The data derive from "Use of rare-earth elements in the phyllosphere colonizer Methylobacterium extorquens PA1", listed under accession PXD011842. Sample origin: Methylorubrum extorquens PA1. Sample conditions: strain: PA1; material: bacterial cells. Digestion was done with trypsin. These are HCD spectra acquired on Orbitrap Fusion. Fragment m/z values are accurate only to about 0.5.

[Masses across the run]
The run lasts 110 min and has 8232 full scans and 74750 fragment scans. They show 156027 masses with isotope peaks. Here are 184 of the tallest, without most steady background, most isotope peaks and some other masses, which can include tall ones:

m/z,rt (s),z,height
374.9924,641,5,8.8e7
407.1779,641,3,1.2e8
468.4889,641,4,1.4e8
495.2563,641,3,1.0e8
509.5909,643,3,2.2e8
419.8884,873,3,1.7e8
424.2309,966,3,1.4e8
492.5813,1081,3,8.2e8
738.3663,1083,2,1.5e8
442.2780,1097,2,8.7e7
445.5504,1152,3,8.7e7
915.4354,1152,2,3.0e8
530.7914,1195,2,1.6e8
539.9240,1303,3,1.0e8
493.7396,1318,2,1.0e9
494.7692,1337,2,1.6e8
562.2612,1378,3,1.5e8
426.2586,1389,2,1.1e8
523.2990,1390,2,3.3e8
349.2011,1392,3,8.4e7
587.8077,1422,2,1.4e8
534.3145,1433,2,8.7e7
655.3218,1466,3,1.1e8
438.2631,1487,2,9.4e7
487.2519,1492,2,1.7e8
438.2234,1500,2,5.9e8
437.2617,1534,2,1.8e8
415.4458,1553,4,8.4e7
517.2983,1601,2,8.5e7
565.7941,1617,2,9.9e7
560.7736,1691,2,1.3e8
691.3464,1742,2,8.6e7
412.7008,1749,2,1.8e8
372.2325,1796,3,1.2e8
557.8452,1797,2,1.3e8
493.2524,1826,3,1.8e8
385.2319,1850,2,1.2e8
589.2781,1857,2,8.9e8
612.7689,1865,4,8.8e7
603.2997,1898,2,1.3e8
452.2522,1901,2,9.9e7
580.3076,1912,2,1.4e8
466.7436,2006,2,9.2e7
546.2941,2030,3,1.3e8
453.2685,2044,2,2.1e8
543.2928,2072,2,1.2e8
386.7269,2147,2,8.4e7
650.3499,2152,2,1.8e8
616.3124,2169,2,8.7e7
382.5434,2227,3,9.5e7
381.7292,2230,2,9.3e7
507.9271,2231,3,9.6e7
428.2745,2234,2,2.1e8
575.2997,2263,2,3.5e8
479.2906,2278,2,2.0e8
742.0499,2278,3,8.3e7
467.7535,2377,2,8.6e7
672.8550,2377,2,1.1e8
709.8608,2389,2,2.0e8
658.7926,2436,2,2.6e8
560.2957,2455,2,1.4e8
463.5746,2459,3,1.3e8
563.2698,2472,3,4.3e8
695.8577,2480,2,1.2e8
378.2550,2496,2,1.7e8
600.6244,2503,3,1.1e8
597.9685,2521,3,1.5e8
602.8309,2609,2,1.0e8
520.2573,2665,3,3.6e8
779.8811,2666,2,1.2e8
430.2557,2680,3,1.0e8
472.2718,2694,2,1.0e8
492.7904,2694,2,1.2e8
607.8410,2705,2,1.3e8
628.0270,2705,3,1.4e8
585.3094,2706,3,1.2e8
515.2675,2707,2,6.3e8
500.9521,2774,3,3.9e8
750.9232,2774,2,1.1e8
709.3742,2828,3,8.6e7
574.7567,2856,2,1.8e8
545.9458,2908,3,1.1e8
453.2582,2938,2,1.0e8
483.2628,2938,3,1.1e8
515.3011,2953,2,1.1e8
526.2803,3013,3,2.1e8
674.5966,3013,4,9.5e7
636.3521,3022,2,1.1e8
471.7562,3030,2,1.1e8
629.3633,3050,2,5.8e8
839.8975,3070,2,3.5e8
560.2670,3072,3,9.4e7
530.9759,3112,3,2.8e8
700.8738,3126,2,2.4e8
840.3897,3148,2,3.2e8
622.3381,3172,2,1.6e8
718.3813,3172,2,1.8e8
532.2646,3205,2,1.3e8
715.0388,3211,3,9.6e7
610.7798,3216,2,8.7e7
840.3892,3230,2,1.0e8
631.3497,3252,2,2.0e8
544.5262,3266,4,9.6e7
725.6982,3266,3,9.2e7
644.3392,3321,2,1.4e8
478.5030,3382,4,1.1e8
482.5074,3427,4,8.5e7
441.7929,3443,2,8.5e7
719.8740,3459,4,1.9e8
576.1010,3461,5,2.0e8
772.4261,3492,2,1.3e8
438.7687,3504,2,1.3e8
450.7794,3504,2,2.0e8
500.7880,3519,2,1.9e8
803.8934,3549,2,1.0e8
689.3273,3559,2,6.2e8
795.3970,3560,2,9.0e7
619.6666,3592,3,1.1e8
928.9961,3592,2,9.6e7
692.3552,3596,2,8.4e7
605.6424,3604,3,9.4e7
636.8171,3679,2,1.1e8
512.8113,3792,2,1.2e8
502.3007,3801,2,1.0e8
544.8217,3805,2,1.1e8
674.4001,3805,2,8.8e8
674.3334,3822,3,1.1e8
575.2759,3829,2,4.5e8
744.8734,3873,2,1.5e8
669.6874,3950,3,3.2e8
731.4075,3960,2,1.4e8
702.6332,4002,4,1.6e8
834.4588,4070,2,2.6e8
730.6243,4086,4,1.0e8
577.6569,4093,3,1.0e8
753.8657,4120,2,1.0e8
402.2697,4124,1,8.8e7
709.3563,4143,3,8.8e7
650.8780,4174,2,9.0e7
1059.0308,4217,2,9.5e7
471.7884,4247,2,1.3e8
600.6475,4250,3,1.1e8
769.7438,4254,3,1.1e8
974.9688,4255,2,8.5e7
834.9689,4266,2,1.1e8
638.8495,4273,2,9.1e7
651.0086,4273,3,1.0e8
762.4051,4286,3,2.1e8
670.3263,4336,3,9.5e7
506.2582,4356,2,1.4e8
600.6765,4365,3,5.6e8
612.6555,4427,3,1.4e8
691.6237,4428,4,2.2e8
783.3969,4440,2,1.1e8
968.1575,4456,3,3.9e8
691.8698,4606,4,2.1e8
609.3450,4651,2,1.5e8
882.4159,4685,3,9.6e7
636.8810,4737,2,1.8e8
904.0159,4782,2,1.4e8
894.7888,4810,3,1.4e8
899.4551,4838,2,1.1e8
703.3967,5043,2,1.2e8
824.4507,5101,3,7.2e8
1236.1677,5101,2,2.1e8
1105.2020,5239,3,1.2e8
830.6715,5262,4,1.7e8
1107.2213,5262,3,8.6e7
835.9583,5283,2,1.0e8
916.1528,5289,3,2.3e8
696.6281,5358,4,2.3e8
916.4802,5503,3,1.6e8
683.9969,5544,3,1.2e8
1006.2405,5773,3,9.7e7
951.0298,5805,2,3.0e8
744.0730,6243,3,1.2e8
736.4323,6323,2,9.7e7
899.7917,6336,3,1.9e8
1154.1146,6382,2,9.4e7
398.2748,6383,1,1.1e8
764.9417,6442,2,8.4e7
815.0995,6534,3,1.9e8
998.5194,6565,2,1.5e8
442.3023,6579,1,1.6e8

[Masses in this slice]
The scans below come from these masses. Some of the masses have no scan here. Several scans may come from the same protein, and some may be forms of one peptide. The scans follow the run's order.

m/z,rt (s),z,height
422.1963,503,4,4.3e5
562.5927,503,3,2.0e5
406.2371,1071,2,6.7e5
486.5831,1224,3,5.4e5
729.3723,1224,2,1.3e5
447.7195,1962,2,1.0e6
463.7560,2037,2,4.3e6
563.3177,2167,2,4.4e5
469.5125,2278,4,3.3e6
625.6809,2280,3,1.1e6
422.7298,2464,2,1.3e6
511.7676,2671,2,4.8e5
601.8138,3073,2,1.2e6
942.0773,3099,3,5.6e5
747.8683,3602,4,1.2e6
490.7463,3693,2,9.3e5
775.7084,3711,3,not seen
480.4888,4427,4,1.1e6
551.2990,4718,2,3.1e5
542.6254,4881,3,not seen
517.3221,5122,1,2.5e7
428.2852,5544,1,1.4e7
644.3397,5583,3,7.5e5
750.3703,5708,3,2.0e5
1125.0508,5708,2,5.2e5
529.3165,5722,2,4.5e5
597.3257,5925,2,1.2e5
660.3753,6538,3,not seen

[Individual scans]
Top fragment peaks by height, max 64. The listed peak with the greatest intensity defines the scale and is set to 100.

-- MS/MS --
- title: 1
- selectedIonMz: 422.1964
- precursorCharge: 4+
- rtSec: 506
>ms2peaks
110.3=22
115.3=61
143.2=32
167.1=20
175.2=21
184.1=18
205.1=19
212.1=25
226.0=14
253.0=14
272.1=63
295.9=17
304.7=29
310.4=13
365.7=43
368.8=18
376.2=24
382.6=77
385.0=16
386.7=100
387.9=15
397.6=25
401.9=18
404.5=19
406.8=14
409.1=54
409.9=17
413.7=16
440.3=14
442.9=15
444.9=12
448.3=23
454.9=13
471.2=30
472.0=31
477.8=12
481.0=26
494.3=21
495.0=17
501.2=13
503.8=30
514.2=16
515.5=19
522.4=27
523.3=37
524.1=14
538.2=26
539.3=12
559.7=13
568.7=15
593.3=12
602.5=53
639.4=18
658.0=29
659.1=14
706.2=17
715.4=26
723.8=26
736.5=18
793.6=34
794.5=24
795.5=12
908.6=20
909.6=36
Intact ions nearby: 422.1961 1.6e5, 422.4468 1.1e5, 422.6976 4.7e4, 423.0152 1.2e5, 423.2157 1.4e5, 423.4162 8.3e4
Fragment assignments: 175.2 is y1 +R, 272.1 is y2 +P, 409.1 is y3 +H, 205.1 is y3++, 538.2 is y4 +E, 736.5 is y6 +PT, 368.8 is y6++, 723.8 is y13++, 382.6 is b8++, 212.1 is a3, 539.3 is y4 isotope
Ranked matches:
1) AAPNDGTHEGPTEHPR	high

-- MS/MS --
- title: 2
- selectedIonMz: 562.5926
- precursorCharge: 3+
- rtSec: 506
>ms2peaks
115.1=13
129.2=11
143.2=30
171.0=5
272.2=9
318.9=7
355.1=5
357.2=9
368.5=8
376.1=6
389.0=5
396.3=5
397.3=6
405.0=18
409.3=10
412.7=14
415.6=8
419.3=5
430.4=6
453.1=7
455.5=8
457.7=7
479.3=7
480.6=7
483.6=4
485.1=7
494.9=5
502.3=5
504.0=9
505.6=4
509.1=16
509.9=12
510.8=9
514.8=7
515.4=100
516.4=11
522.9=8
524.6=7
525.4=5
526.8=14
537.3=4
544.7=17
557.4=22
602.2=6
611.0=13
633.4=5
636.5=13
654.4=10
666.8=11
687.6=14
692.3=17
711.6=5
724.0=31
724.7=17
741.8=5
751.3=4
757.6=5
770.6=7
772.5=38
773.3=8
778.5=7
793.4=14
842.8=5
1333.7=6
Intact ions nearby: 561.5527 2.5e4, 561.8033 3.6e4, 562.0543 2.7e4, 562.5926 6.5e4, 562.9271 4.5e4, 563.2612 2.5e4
The same neutral mass as scan 1, at another charge and at about the same time. Recurring here: scan 1's y2, y3 and y13++.
Fragment assignments: 272.2 is y2 +PR, 409.3 is y3 +H, 793.4 is y7, 397.3 is y7++, 666.8 is y12++, 724.0 is y13++ +N, 772.5 is y14++ +P, 143.2 is b2 +AA, 524.6 is b11++, 115.1 is a2, 515.4 is y14+++ or b11-H2O++
Ranked matches:
1) AAPNDGTHEGPTEHPR	high

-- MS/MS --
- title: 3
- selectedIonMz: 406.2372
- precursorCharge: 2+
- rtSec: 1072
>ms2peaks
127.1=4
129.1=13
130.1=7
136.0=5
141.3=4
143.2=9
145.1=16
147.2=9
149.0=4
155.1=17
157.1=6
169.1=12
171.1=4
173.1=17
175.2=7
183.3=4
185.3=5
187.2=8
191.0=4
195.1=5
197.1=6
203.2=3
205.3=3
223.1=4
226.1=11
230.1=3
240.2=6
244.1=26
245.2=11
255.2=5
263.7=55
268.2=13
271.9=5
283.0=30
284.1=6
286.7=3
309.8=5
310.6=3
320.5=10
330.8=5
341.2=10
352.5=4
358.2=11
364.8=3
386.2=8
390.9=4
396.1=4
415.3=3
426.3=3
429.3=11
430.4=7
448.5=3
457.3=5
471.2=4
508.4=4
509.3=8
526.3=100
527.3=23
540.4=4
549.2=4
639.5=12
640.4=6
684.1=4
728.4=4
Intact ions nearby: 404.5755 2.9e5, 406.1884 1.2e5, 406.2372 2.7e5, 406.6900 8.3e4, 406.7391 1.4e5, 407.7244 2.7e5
Fragment assignments: 147.2 is y1 +K, 244.1 is y2 +P, 358.2 is y3 +N, 429.3 is y4 +A, 526.3 is y5 +P, 263.7 is y5++, 639.5 is y6 +L, 320.5 is y6++, 173.1 is b2 +AT, 129.1 is y1-H2O, 341.2 is y3-NH3, 508.4 is y5-H2O, 509.3 is y5-NH3, 155.1 is b2-H2O, 268.2 is b3-H2O, 145.1 is a2, 426.3 is a5, 540.4 is a6, 527.3 is y5 isotope, 640.4 is y6 isotope
Ranked matches:
1) ATLPANPK	high

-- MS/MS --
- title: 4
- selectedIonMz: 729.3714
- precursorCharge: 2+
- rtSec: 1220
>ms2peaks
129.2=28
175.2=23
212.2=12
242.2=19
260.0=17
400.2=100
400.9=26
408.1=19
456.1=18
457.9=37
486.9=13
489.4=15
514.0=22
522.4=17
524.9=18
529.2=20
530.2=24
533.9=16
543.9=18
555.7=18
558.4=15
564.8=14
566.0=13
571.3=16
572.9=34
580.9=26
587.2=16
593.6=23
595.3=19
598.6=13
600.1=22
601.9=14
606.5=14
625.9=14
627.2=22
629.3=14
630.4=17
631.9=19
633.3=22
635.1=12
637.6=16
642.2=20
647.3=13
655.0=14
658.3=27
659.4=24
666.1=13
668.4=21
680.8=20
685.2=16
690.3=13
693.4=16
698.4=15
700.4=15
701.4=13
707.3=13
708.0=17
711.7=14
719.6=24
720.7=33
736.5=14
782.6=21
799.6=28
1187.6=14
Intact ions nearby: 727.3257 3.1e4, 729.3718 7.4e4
Fragment assignments: 175.2 is y1 +R, 489.4 is y4 +RGT, 799.6 is y7 +NPV, 400.2 is y7++, 457.9 is y8++ +D, 522.4 is y9++ +E, 572.9 is y10++ +T, 637.6 is y11++ +E, 720.7 is precursor-H2O++
Ranked matches:
1) LAETEDNPVRGTR	high

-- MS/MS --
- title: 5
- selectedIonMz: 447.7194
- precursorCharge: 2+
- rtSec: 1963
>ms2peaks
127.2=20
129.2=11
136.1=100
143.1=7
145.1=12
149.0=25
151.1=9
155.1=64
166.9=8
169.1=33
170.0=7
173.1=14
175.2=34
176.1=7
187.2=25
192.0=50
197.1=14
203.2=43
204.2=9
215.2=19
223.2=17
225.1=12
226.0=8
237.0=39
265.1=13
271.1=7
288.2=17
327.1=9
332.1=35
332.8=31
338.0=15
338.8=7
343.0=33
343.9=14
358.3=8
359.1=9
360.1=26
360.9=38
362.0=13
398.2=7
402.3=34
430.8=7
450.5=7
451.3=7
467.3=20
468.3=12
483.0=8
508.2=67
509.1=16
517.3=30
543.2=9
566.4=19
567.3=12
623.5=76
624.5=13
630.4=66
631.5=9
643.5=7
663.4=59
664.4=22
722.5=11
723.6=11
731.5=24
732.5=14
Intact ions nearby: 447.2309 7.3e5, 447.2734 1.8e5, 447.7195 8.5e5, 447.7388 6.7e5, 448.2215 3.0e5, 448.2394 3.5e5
Fragment assignments: 175.2 is y1 +R, 288.2 is y2 +I, 508.2 is y4 +GY, 623.5 is y5 +D, 722.5 is y6 +V, 173.1 is b2 +GD, 271.1 is y2-NH3, 155.1 is b2-H2O, 145.1 is a2, 136.1 is imm Y, 509.1 is y4 isotope, 624.5 is y5 isotope
Ranked matches:
1) GDVDGYIR	high

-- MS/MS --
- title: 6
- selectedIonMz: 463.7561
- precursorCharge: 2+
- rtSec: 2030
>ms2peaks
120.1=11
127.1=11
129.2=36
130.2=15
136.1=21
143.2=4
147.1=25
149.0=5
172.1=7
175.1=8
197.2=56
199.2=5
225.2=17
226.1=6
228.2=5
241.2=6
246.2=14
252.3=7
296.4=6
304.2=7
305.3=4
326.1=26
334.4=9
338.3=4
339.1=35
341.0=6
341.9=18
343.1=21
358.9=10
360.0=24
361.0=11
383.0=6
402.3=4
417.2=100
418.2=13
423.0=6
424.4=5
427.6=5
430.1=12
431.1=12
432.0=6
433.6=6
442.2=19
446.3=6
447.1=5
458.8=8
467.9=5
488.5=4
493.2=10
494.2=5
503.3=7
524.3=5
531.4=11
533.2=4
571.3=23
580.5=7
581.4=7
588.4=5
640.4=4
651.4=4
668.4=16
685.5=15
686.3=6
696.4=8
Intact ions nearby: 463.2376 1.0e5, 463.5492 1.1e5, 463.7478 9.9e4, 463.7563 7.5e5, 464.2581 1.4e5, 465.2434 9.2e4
Fragment assignments: no ion series assigned
Ranked matches: no confident match

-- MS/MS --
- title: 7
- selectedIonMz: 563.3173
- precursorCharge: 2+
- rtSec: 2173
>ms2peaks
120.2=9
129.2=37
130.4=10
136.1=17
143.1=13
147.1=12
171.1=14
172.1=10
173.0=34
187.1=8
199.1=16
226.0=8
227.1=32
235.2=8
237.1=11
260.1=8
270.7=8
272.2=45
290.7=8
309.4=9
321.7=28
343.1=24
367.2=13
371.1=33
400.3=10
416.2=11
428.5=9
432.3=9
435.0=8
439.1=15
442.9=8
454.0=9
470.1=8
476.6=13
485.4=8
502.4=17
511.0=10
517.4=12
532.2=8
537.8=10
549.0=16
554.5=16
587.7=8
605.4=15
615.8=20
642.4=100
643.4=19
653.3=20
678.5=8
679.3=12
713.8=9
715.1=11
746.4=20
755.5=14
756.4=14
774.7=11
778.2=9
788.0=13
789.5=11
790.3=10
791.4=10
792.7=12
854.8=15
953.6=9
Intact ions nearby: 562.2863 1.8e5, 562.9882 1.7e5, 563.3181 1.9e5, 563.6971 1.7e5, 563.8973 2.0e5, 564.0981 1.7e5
Fragment assignments: 642.4 is y6, 321.7 is y6++, 755.5 is y7 +I, 953.6 is y9 +VV, 173.0 is b2 +TA, 272.2 is b3 +V, 371.1 is b4 +V, 678.5 is b7 +IPP, 554.5 is precursor-H2O++, 643.4 is y6 isotope
Ranked matches:
1) TAVVIPPSGER	high

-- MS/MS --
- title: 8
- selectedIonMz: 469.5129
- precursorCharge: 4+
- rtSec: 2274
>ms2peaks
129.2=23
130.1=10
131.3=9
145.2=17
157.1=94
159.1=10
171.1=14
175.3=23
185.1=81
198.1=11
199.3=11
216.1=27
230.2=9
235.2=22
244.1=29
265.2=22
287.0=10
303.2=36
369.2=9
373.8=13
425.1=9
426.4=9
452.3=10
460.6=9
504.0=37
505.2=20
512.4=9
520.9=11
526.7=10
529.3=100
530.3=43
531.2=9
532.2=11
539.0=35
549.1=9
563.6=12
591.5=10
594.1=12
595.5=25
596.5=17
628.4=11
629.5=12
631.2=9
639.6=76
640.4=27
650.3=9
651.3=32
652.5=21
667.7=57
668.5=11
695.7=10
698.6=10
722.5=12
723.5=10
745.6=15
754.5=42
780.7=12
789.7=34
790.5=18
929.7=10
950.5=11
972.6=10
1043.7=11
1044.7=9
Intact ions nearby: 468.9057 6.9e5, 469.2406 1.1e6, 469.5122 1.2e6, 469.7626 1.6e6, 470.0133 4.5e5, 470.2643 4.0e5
Fragment assignments: 175.3 is y1 +R, 303.2 is y2 +K, 529.3 is y4 +PE, 265.2 is y4++, 628.4 is y5 +V, 972.6 is y8 +AC(+57.02)L, 1043.7 is y9 +A, 639.6 is y11++ +PH, 789.7 is y14++ +ATQ, 185.1 is b2 +IA, 369.2 is b4 +LA, 722.5 is b14++, 512.4 is y4-NH3, 157.1 is a2 or y1-H2O, 452.3 is b9++ or b5-H2O, 530.3 is y4 isotope, 1044.7 is y9 isotope
Ranked matches:
1) IALATQPHAAC(+57.02)LVPEKR	high

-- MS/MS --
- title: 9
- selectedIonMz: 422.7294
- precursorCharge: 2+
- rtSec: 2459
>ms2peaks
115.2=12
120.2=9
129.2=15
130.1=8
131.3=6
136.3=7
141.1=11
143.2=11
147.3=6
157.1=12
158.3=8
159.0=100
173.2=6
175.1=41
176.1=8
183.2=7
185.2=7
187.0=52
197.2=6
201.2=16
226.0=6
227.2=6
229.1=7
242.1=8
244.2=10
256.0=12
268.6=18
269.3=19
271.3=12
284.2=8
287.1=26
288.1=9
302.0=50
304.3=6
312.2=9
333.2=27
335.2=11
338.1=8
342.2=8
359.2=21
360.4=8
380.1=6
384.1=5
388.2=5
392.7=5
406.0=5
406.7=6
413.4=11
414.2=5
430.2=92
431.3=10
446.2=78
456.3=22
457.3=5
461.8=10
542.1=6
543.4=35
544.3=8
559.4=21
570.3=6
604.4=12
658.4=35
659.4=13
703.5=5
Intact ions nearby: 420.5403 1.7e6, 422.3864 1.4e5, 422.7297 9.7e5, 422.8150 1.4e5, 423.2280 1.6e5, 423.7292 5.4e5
Fragment assignments: 175.1 is y1 +R, 359.2 is y3 +AL, 430.2 is y4 +A, 543.4 is y5 +I, 658.4 is y6 +D, 187.0 is b2 +DA, 302.0 is b3 +D, 157.1 is y1-H2O, 342.2 is y3-NH3, 284.2 is b3-H2O, 159.0 is a2, 431.3 is y4 isotope, 544.3 is y5 isotope, 659.4 is y6 isotope
Ranked matches:
1) DADIAALR	high

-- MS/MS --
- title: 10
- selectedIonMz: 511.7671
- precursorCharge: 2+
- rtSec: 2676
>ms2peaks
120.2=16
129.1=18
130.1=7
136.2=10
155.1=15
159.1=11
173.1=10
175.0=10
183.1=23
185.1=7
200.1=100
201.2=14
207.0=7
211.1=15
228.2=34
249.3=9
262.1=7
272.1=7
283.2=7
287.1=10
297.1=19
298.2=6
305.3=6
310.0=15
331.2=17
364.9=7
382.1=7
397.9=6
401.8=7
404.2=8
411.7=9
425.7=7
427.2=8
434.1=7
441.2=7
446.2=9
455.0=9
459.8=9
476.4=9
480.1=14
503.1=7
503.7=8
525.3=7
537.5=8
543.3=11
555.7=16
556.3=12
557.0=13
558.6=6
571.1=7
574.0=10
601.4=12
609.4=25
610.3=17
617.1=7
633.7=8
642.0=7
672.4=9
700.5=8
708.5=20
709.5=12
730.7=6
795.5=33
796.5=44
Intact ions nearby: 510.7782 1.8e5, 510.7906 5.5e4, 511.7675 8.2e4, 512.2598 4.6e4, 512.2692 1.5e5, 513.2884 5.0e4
Fragment assignments: no ion series assigned
Ranked matches: no confident match

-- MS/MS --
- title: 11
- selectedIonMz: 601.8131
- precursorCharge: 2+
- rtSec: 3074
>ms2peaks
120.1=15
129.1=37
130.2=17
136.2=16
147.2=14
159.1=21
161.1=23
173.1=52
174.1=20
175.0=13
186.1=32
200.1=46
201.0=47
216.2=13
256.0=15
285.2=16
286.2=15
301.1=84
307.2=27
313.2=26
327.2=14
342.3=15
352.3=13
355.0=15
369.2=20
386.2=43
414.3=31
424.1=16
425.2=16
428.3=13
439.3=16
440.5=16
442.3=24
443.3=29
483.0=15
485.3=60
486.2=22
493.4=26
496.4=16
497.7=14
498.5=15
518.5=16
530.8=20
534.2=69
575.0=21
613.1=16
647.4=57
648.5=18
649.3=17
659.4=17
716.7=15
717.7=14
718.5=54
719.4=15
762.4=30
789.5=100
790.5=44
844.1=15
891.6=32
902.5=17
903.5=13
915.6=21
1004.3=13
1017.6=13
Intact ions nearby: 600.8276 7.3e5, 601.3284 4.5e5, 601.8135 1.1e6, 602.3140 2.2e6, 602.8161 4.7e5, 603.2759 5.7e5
Fragment assignments: 147.2 is y1 +K, 307.2 is y2 +C(+57.02), 534.2 is y5 +GGI, 647.4 is y6 +L, 718.5 is y7 +A, 789.5 is y8 +A, 902.5 is y9 +I, 1017.6 is y10 +D, 129.1 is b2 +AG, 186.1 is b3 +G, 301.1 is b4 +D, 414.3 is b5 +I, 485.3 is b6 +A, 386.2 is a5, 486.2 is b6 isotope, 648.5 is y6 isotope, 719.4 is y7 isotope, 790.5 is y8 isotope
Ranked matches:
1) AGGDIAALGGIC(+57.02)K	high

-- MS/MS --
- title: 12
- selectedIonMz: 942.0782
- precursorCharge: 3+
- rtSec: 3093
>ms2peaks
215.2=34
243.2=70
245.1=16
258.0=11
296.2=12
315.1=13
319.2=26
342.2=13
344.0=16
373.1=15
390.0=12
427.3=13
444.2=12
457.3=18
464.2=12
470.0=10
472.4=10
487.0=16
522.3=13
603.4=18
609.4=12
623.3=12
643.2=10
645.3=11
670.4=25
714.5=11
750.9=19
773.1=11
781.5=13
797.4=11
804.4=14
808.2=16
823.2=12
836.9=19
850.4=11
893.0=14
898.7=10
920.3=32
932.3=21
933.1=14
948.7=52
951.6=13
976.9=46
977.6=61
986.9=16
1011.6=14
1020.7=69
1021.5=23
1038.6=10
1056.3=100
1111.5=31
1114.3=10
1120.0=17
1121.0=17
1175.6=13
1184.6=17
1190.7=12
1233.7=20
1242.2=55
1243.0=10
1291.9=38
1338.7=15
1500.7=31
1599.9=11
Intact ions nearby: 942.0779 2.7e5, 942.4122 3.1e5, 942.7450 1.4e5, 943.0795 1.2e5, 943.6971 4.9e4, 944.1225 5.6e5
Fragment assignments: 319.2 is y3 +GSR, 603.4 is y5 +FH, 850.4 is y7 +SC(+57.02), 951.6 is y8 +T, 1038.6 is y9 +S, 1500.7 is y13, 750.9 is y13++, 948.7 is y17++, 976.9 is y18++ +G, 1020.7 is y19++ +S, 1056.3 is y20++ +A, 1120.0 is y21++ +Q, 1184.6 is y22++ +E, 1242.2 is y23++ +D, 1291.9 is y24++ +V, 243.2 is b2 +IE, 342.2 is b3 +V, 457.3 is b4 +D, 714.5 is b6 +EQ, 1111.5 is b21++, 1011.6 is y19-H2O++, 1175.6 is y22-H2O++, 215.2 is a2
Ranked matches:
1) IEVDEQASGPQAVSMEDSTSC(+57.02)FHGSR	high

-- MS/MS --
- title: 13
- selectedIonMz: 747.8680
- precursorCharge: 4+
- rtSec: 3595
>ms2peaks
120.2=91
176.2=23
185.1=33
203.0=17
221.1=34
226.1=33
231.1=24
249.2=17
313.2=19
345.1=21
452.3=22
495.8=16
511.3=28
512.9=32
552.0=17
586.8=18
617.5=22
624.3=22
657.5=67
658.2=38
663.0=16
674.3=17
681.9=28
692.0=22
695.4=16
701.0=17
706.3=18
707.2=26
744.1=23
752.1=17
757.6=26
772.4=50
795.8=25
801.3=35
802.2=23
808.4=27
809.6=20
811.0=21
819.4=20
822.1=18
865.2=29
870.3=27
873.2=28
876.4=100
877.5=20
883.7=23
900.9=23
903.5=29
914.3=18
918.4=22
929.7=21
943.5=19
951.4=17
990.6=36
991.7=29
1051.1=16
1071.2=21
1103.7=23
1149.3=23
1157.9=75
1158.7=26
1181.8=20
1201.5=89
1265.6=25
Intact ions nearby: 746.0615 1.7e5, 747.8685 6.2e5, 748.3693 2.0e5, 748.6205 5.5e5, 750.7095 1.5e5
Fragment assignments: 511.3 is y4, 674.3 is y5 +Y, 903.5 is y7 +TQ, 452.3 is y7++, 990.6 is y8 +S, 495.8 is y8++, 1103.7 is y9 +I, 873.2 is y15++, 929.7 is y16++ +L, 1201.5 is y21++, 801.3 is y21+++, 1265.6 is y22++ +Q, 876.4 is y23+++ +P, 914.3 is y24+++ +N, 249.2 is b2 +FT, 772.4 is b7, 943.5 is b17++, 221.1 is a2, 1157.9 is y20++ or b21++, 120.2 is imm F, 991.7 is y8 isotope
Ranked matches:
1) FTNPQSPVEMLTHSSTQISTQYHQVK	high

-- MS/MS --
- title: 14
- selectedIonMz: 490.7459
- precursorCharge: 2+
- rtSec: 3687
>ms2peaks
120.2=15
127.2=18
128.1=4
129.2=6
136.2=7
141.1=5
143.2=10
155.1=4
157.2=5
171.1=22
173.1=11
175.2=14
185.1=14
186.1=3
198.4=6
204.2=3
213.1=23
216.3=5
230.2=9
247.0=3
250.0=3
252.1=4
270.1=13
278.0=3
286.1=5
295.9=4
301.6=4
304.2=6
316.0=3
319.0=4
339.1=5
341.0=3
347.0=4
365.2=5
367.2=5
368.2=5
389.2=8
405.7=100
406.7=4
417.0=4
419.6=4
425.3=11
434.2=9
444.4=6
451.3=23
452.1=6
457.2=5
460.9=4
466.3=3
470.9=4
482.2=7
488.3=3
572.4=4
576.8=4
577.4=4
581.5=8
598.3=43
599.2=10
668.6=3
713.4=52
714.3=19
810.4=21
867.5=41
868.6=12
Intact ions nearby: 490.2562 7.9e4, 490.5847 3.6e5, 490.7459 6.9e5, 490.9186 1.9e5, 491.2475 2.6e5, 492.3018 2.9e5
Fragment assignments: 175.2 is y1 +R, 304.2 is y2 +E, 451.3 is y3 +F, 598.3 is y4 +F, 713.4 is y5 +D, 810.4 is y6 +P, 405.7 is y6++, 867.5 is y7 +G, 171.1 is b2 +IG, 157.2 is y1-H2O, 425.3 is y7-H2O++, 365.2 is b4-H2O, 143.2 is a2, 434.2 is y3-NH3 or y7++, 120.2 is imm F, 452.1 is y3 isotope, 599.2 is y4 isotope, 714.3 is y5 isotope, 868.6 is y7 isotope
Ranked matches:
1) IGPDFFER	high

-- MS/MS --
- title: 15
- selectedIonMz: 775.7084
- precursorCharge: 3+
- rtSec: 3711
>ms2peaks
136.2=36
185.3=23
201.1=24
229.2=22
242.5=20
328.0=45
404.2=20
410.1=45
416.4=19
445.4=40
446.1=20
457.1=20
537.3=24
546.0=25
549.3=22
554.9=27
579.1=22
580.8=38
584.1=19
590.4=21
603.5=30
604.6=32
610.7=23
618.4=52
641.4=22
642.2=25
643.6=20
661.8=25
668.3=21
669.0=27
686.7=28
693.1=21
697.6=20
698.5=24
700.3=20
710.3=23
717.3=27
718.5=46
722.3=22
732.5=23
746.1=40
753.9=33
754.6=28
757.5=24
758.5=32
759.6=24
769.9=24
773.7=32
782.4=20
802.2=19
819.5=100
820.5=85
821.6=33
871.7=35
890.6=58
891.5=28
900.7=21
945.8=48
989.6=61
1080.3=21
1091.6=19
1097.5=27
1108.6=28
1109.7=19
Fragment assignments: no ion series assigned
Ranked matches: unidentified

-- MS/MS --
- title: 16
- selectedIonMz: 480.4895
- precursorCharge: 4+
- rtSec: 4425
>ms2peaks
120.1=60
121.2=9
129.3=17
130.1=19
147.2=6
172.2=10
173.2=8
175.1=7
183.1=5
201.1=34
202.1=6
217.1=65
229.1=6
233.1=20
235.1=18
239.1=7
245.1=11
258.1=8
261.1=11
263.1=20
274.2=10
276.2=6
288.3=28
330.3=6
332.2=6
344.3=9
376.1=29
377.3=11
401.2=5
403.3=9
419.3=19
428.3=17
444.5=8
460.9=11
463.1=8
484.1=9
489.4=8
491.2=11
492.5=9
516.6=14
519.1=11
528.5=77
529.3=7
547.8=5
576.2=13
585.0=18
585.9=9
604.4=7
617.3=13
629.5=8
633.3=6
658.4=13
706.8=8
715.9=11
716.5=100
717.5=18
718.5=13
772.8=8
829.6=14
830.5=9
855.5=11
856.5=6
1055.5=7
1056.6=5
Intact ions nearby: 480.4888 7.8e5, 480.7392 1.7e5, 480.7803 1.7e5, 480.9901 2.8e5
Fragment assignments: 147.2 is y1 +K, 276.2 is y2 +E, 617.3 is y5 +HGF, 855.5 is y7 +HT, 428.3 is y7++, 1055.5 is y9 +AE, 528.5 is y9++, 585.0 is y10++ +I, 658.4 is y11++ +F, 715.9 is y12++ +D, 772.8 is y13++ +I, 261.1 is b2 +IF, 376.1 is b3 +D, 489.4 is b4 +I, 604.4 is b5 +D, 130.1 is y1-NH3, 258.1 is y2-H2O, 233.1 is a2, 120.1 is imm F, 856.5 is y7 isotope, 1056.6 is y9 isotope
Ranked matches:
1) IFDIDFIAEHTHGFEK	high

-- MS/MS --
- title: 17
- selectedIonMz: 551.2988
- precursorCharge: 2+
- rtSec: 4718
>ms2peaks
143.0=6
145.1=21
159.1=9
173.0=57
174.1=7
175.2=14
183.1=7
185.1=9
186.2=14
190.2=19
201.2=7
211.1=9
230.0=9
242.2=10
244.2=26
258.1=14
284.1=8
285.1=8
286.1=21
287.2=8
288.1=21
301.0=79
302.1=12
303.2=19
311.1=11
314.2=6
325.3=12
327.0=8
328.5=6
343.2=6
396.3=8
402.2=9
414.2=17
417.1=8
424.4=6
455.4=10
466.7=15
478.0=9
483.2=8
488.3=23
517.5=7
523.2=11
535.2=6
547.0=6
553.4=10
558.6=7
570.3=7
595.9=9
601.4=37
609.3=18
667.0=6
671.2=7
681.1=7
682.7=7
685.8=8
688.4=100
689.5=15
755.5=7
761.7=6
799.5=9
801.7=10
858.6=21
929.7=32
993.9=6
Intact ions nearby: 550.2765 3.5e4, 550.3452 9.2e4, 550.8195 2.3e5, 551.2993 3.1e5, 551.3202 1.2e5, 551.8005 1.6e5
Fragment assignments: 175.2 is y1 +R, 288.1 is y2 +I, 688.4 is y6, 801.7 is y7 +I, 301.0 is b3 +NGE, 414.2 is b4 +I, 284.1 is b3-NH3, 396.3 is b4-H2O, 570.3 is a6, 689.5 is y6 isotope
Ranked matches:
1) NGEILATDIR	low

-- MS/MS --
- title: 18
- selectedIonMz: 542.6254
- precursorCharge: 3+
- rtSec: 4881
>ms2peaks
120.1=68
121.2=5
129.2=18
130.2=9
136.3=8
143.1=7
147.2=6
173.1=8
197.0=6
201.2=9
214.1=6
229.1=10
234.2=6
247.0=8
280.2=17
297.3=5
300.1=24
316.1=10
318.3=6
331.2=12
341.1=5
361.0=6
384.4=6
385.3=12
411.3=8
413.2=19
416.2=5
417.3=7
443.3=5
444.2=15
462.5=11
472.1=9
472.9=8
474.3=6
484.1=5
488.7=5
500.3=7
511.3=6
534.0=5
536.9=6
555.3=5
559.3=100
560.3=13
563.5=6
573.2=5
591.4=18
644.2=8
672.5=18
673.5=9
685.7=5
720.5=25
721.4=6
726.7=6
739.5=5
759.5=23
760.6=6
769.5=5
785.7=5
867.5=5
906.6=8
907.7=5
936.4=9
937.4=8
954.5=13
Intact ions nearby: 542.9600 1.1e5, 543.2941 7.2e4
Fragment assignments: 147.2 is y1 +K, 331.2 is y3 +AL, 462.5 is y4 +M, 559.3 is y5 +P, 280.2 is y5++, 672.5 is y6 +L, 759.5 is y7 +S, 906.6 is y8 +F, 173.1 is b3++ +KTD, 444.2 is b4 +V, 591.4 is b5 +F, 720.5 is b6 +E, 867.5 is b7 +F, 954.5 is b8 +S, 129.2 is y1-H2O, 936.4 is b8-H2O, 120.1 is imm F, 560.3 is y5 isotope, 673.5 is y6 isotope, 721.4 is b6 isotope, 760.6 is y7 isotope, 907.7 is y8 isotope
Ranked matches:
1) KTDVFEFSLPMALK	high

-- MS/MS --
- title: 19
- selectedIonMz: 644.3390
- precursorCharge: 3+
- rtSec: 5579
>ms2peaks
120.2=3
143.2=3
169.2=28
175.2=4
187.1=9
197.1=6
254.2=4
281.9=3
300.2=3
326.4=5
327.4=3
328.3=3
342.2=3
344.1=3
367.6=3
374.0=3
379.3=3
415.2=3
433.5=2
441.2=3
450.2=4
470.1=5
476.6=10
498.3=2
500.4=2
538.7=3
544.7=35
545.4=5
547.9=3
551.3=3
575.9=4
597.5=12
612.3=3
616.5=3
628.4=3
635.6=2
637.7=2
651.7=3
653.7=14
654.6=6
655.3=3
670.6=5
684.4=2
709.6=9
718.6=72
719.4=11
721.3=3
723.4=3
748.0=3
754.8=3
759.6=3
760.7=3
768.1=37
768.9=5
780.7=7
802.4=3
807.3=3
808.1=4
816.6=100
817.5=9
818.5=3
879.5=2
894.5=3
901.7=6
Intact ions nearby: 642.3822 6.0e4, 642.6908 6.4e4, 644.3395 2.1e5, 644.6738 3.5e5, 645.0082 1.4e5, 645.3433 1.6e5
Fragment assignments: 175.2 is y1 +R, 894.5 is y6, 547.9 is y8++ +AE, 597.5 is y9++ +V, 653.7 is y10++ +I, 718.6 is y11++ +E, 768.1 is y12++ +V, 816.6 is y13++ +P, 544.7 is y13+++, 187.1 is b2 +EG, 300.2 is b3 +L, 709.6 is y11-H2O++, 169.2 is b2-H2O
Ranked matches:
1) EGLPVEIVAEFETWRR	high

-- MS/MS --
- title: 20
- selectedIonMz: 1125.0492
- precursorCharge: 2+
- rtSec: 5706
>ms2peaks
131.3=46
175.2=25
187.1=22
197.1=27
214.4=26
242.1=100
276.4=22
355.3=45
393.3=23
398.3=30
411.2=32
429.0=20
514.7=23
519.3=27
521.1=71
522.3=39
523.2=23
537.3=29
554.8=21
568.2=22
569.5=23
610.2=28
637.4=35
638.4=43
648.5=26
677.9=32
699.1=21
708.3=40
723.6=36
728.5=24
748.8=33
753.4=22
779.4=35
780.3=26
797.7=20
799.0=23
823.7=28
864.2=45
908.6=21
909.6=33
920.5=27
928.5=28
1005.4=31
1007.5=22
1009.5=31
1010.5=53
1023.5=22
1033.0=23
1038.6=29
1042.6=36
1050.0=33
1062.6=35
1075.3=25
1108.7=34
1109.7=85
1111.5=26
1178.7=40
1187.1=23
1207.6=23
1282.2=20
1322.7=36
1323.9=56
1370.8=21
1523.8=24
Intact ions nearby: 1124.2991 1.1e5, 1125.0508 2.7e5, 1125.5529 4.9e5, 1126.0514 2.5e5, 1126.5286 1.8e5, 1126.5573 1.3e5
Fragment assignments: 175.2 is y1 +R, 393.3 is y3 +FA, 637.4 is y5 +DE, 708.3 is y6 +A, 779.4 is y7 +A, 908.6 is y8 +E, 1009.5 is y9 +T, 1108.7 is y10 +V, 554.8 is y10++, 1207.6 is y11 +V, 1322.7 is y12 +D, 242.1 is b2 +LQ, 355.3 is b3 +L, 1042.6 is b10, 1523.8 is b15-H2O, 398.3 is a4
Ranked matches:
1) LQLADGETVDVVTEAADEFAR	high

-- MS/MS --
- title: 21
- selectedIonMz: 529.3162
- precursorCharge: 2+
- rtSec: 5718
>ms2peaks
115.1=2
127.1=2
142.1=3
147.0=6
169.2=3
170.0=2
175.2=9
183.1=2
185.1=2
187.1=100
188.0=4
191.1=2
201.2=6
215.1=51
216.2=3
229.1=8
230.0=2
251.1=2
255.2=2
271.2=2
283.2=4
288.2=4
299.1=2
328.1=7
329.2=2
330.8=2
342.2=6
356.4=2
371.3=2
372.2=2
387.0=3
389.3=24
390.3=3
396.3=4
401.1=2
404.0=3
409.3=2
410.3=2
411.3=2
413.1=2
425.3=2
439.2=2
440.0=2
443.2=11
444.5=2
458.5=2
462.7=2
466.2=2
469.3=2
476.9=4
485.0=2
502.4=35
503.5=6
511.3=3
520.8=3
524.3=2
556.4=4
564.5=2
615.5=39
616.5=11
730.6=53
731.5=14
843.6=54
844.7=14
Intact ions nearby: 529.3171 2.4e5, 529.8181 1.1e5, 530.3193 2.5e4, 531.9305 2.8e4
Fragment assignments: 175.2 is y1 +R, 288.2 is y2 +L, 389.3 is y3 +T, 502.4 is y4 +I, 615.5 is y5 +L, 730.6 is y6 +D, 843.6 is y7 +L, 215.1 is b2 +DV, 328.1 is b3 +L, 443.2 is b4 +D, 556.4 is b5 +L, 372.2 is y3-NH3, 425.3 is b4-H2O, 187.1 is a2, 390.3 is y3 isotope, 503.5 is y4 isotope, 616.5 is y5 isotope, 731.5 is y6 isotope, 844.7 is y7 isotope
Ranked matches:
1) DVLDLITLR	high

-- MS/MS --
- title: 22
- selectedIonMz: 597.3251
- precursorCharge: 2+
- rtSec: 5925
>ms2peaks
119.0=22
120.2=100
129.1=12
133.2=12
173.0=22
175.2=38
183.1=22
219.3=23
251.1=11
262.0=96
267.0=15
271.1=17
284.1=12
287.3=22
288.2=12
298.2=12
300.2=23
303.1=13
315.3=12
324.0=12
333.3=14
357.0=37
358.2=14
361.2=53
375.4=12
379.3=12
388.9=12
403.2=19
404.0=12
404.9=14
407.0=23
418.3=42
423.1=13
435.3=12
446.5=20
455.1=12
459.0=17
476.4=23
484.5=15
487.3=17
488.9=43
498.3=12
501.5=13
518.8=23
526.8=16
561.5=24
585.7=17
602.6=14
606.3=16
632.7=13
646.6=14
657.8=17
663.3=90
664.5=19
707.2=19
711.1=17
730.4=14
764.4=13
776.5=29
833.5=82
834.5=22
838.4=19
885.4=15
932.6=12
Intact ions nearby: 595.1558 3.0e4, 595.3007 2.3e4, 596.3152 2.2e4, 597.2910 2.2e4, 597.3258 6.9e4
Fragment assignments: 175.2 is y1 +R, 435.3 is y3 +FI, 606.3 is y5 +GN, 663.3 is y6 +G, 776.5 is y7 +L, 388.9 is y7++, 833.5 is y8 +G, 932.6 is y9 +V, 262.0 is b2 +(+43.01)-AF, 361.2 is b3 +V, 418.3 is b4 +G, 333.3 is a3, 120.2 is imm F, 664.5 is y6 isotope, 834.5 is y8 isotope
Ranked matches:
1) (+43.01)-AFVGLGGNFIR	fairly high

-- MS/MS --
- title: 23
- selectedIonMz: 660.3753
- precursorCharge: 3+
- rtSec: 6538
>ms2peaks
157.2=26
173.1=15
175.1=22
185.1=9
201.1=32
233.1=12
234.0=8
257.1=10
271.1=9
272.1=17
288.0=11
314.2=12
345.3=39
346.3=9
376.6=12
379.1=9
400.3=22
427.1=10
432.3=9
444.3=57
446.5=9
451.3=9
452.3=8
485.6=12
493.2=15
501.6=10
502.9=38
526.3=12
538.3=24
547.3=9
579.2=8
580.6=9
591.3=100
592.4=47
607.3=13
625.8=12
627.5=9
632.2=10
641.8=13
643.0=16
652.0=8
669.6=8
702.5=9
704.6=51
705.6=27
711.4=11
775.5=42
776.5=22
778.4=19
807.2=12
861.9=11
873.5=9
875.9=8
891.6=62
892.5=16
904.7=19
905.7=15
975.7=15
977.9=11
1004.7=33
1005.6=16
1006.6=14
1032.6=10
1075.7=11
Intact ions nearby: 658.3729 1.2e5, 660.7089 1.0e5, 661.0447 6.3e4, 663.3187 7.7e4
Fragment assignments: 175.1 is y1 +R, 345.3 is y3 +GL, 444.3 is y4 +V, 591.3 is y5 +F, 704.6 is y6 +I, 775.5 is y7 +A, 975.7 is y9 +AE, 173.1 is b1 +(+43.01)-E, 400.3 is b3 +LN, 778.4 is b7, 891.6 is b8 +L, 446.5 is b8++, 1004.7 is b9 +I, 502.9 is b9++, 1075.7 is b10 +A, 538.3 is b10++, 157.2 is y1-H2O, 873.5 is b8-H2O, 592.4 is y5 isotope, 776.5 is y7 isotope, 892.5 is b8 isotope, 1005.6 is b9 isotope
Ranked matches:
1) (+43.01)-ELNIGHALIAEAIFVGLR	fairly high

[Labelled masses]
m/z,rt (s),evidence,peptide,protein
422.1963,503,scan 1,AAPNDGTHEGPTEHPR,uppP
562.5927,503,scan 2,AAPNDGTHEGPTEHPR,uppP
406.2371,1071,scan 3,ATLPANPK,Oxidoreductase alpha (Molybdopterin) subunit (B7KSZ2)
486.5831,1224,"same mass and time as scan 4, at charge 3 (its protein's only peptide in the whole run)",LAETEDNPVRGTR,NUDIX domain-containing protein (A0A1S1NZJ9) (rests on one peptide)
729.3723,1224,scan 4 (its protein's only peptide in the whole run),LAETEDNPVRGTR,NUDIX domain-containing protein (A0A1S1NZJ9) (rests on one peptide)
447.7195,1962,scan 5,GDVDGYIR,SH3b domain-containing protein (A0A1P8QL16)
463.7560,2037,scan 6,unassigned,-
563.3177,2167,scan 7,TAVVIPPSGER,SH3b domain-containing protein (A0A1P8QL16)
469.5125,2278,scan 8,IALATQPHAAC(+57.02)LVPEKR,pdxJ
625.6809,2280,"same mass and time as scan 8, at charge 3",IALATQPHAAC(+57.02)LVPEKR,pdxJ
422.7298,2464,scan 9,DADIAALR,pdxJ
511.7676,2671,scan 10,unassigned,-
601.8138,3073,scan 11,AGGDIAALGGIC(+57.02)K,Oxidoreductase alpha (Molybdopterin) subunit (B7KSZ2)
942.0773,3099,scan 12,IEVDEQASGPQAVSMEDSTSC(+57.02)FHGSR,Oxidoreductase alpha (Molybdopterin) subunit (B7KSZ2)
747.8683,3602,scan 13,FTNPQSPVEMLTHSSTQISTQYHQVK,Oxidoreductase alpha (Molybdopterin) subunit (B7KSZ2)
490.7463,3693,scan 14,IGPDFFER,Oxidoreductase alpha (Molybdopterin) subunit (B7KSZ2)
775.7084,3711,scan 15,unassigned,-
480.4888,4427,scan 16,IFDIDFIAEHTHGFEK,Oxidoreductase alpha (Molybdopterin) subunit (B7KSZ2)
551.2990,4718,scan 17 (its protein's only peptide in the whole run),NGEILATDIR (only a guess),"Penicillin-binding protein (A0A1S1P0Q0), if the peptide is right (rests on one peptide)"
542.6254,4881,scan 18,KTDVFEFSLPMALK,uppP
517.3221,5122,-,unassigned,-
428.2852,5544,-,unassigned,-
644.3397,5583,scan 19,EGLPVEIVAEFETWRR,SH3b domain-containing protein (A0A1P8QL16)
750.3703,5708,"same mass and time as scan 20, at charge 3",LQLADGETVDVVTEAADEFAR,Oxidoreductase alpha (Molybdopterin) subunit (B7KSZ2)
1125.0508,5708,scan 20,LQLADGETVDVVTEAADEFAR,Oxidoreductase alpha (Molybdopterin) subunit (B7KSZ2)
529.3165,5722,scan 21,DVLDLITLR,Oxidoreductase alpha (Molybdopterin) subunit (B7KSZ2)
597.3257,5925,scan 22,(+43.01)-AFVGLGGNFIR,Oxidoreductase alpha (Molybdopterin) subunit (B7KSZ2)
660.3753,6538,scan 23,(+43.01)-ELNIGHALIAEAIFVGLR,pdxJ

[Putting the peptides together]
- Scans 1, 2 and 18: 2 peptides of Undecaprenyl-diphosphatase (uppP, A0AAX3WPZ5, Methylorubrum extorquens). These scans cover residues 137-166 of its 283 residues.
- Scans 3, 11, 12, 13, 14, 16, 20, 21 and 22: 9 peptides of Oxidoreductase alpha (Molybdopterin) subunit (Mchl_3184, B7KSZ2, Methylorubrum extorquens). These scans cover residues 83-90, 257-295, 312-327, 461-471, 516-541, 564-571, 648-656 and 692-712 of its 771 residues.
- Scans 5, 7 and 19: 3 peptides of SH3b domain-containing protein (KEC54_02025, A0A1P8QL16, Methylorubrum extorquens). These scans cover residues 79-94, 115-125 and 176-183 of its 197 residues.
- Scans 8, 9 and 23: 3 peptides of Pyridoxine 5'-phosphate synthase (pdxJ, A0A2N9AS72, Methylorubrum extorquens). These scans cover residues 55-62, 81-97 and 213-230 of its 249 residues.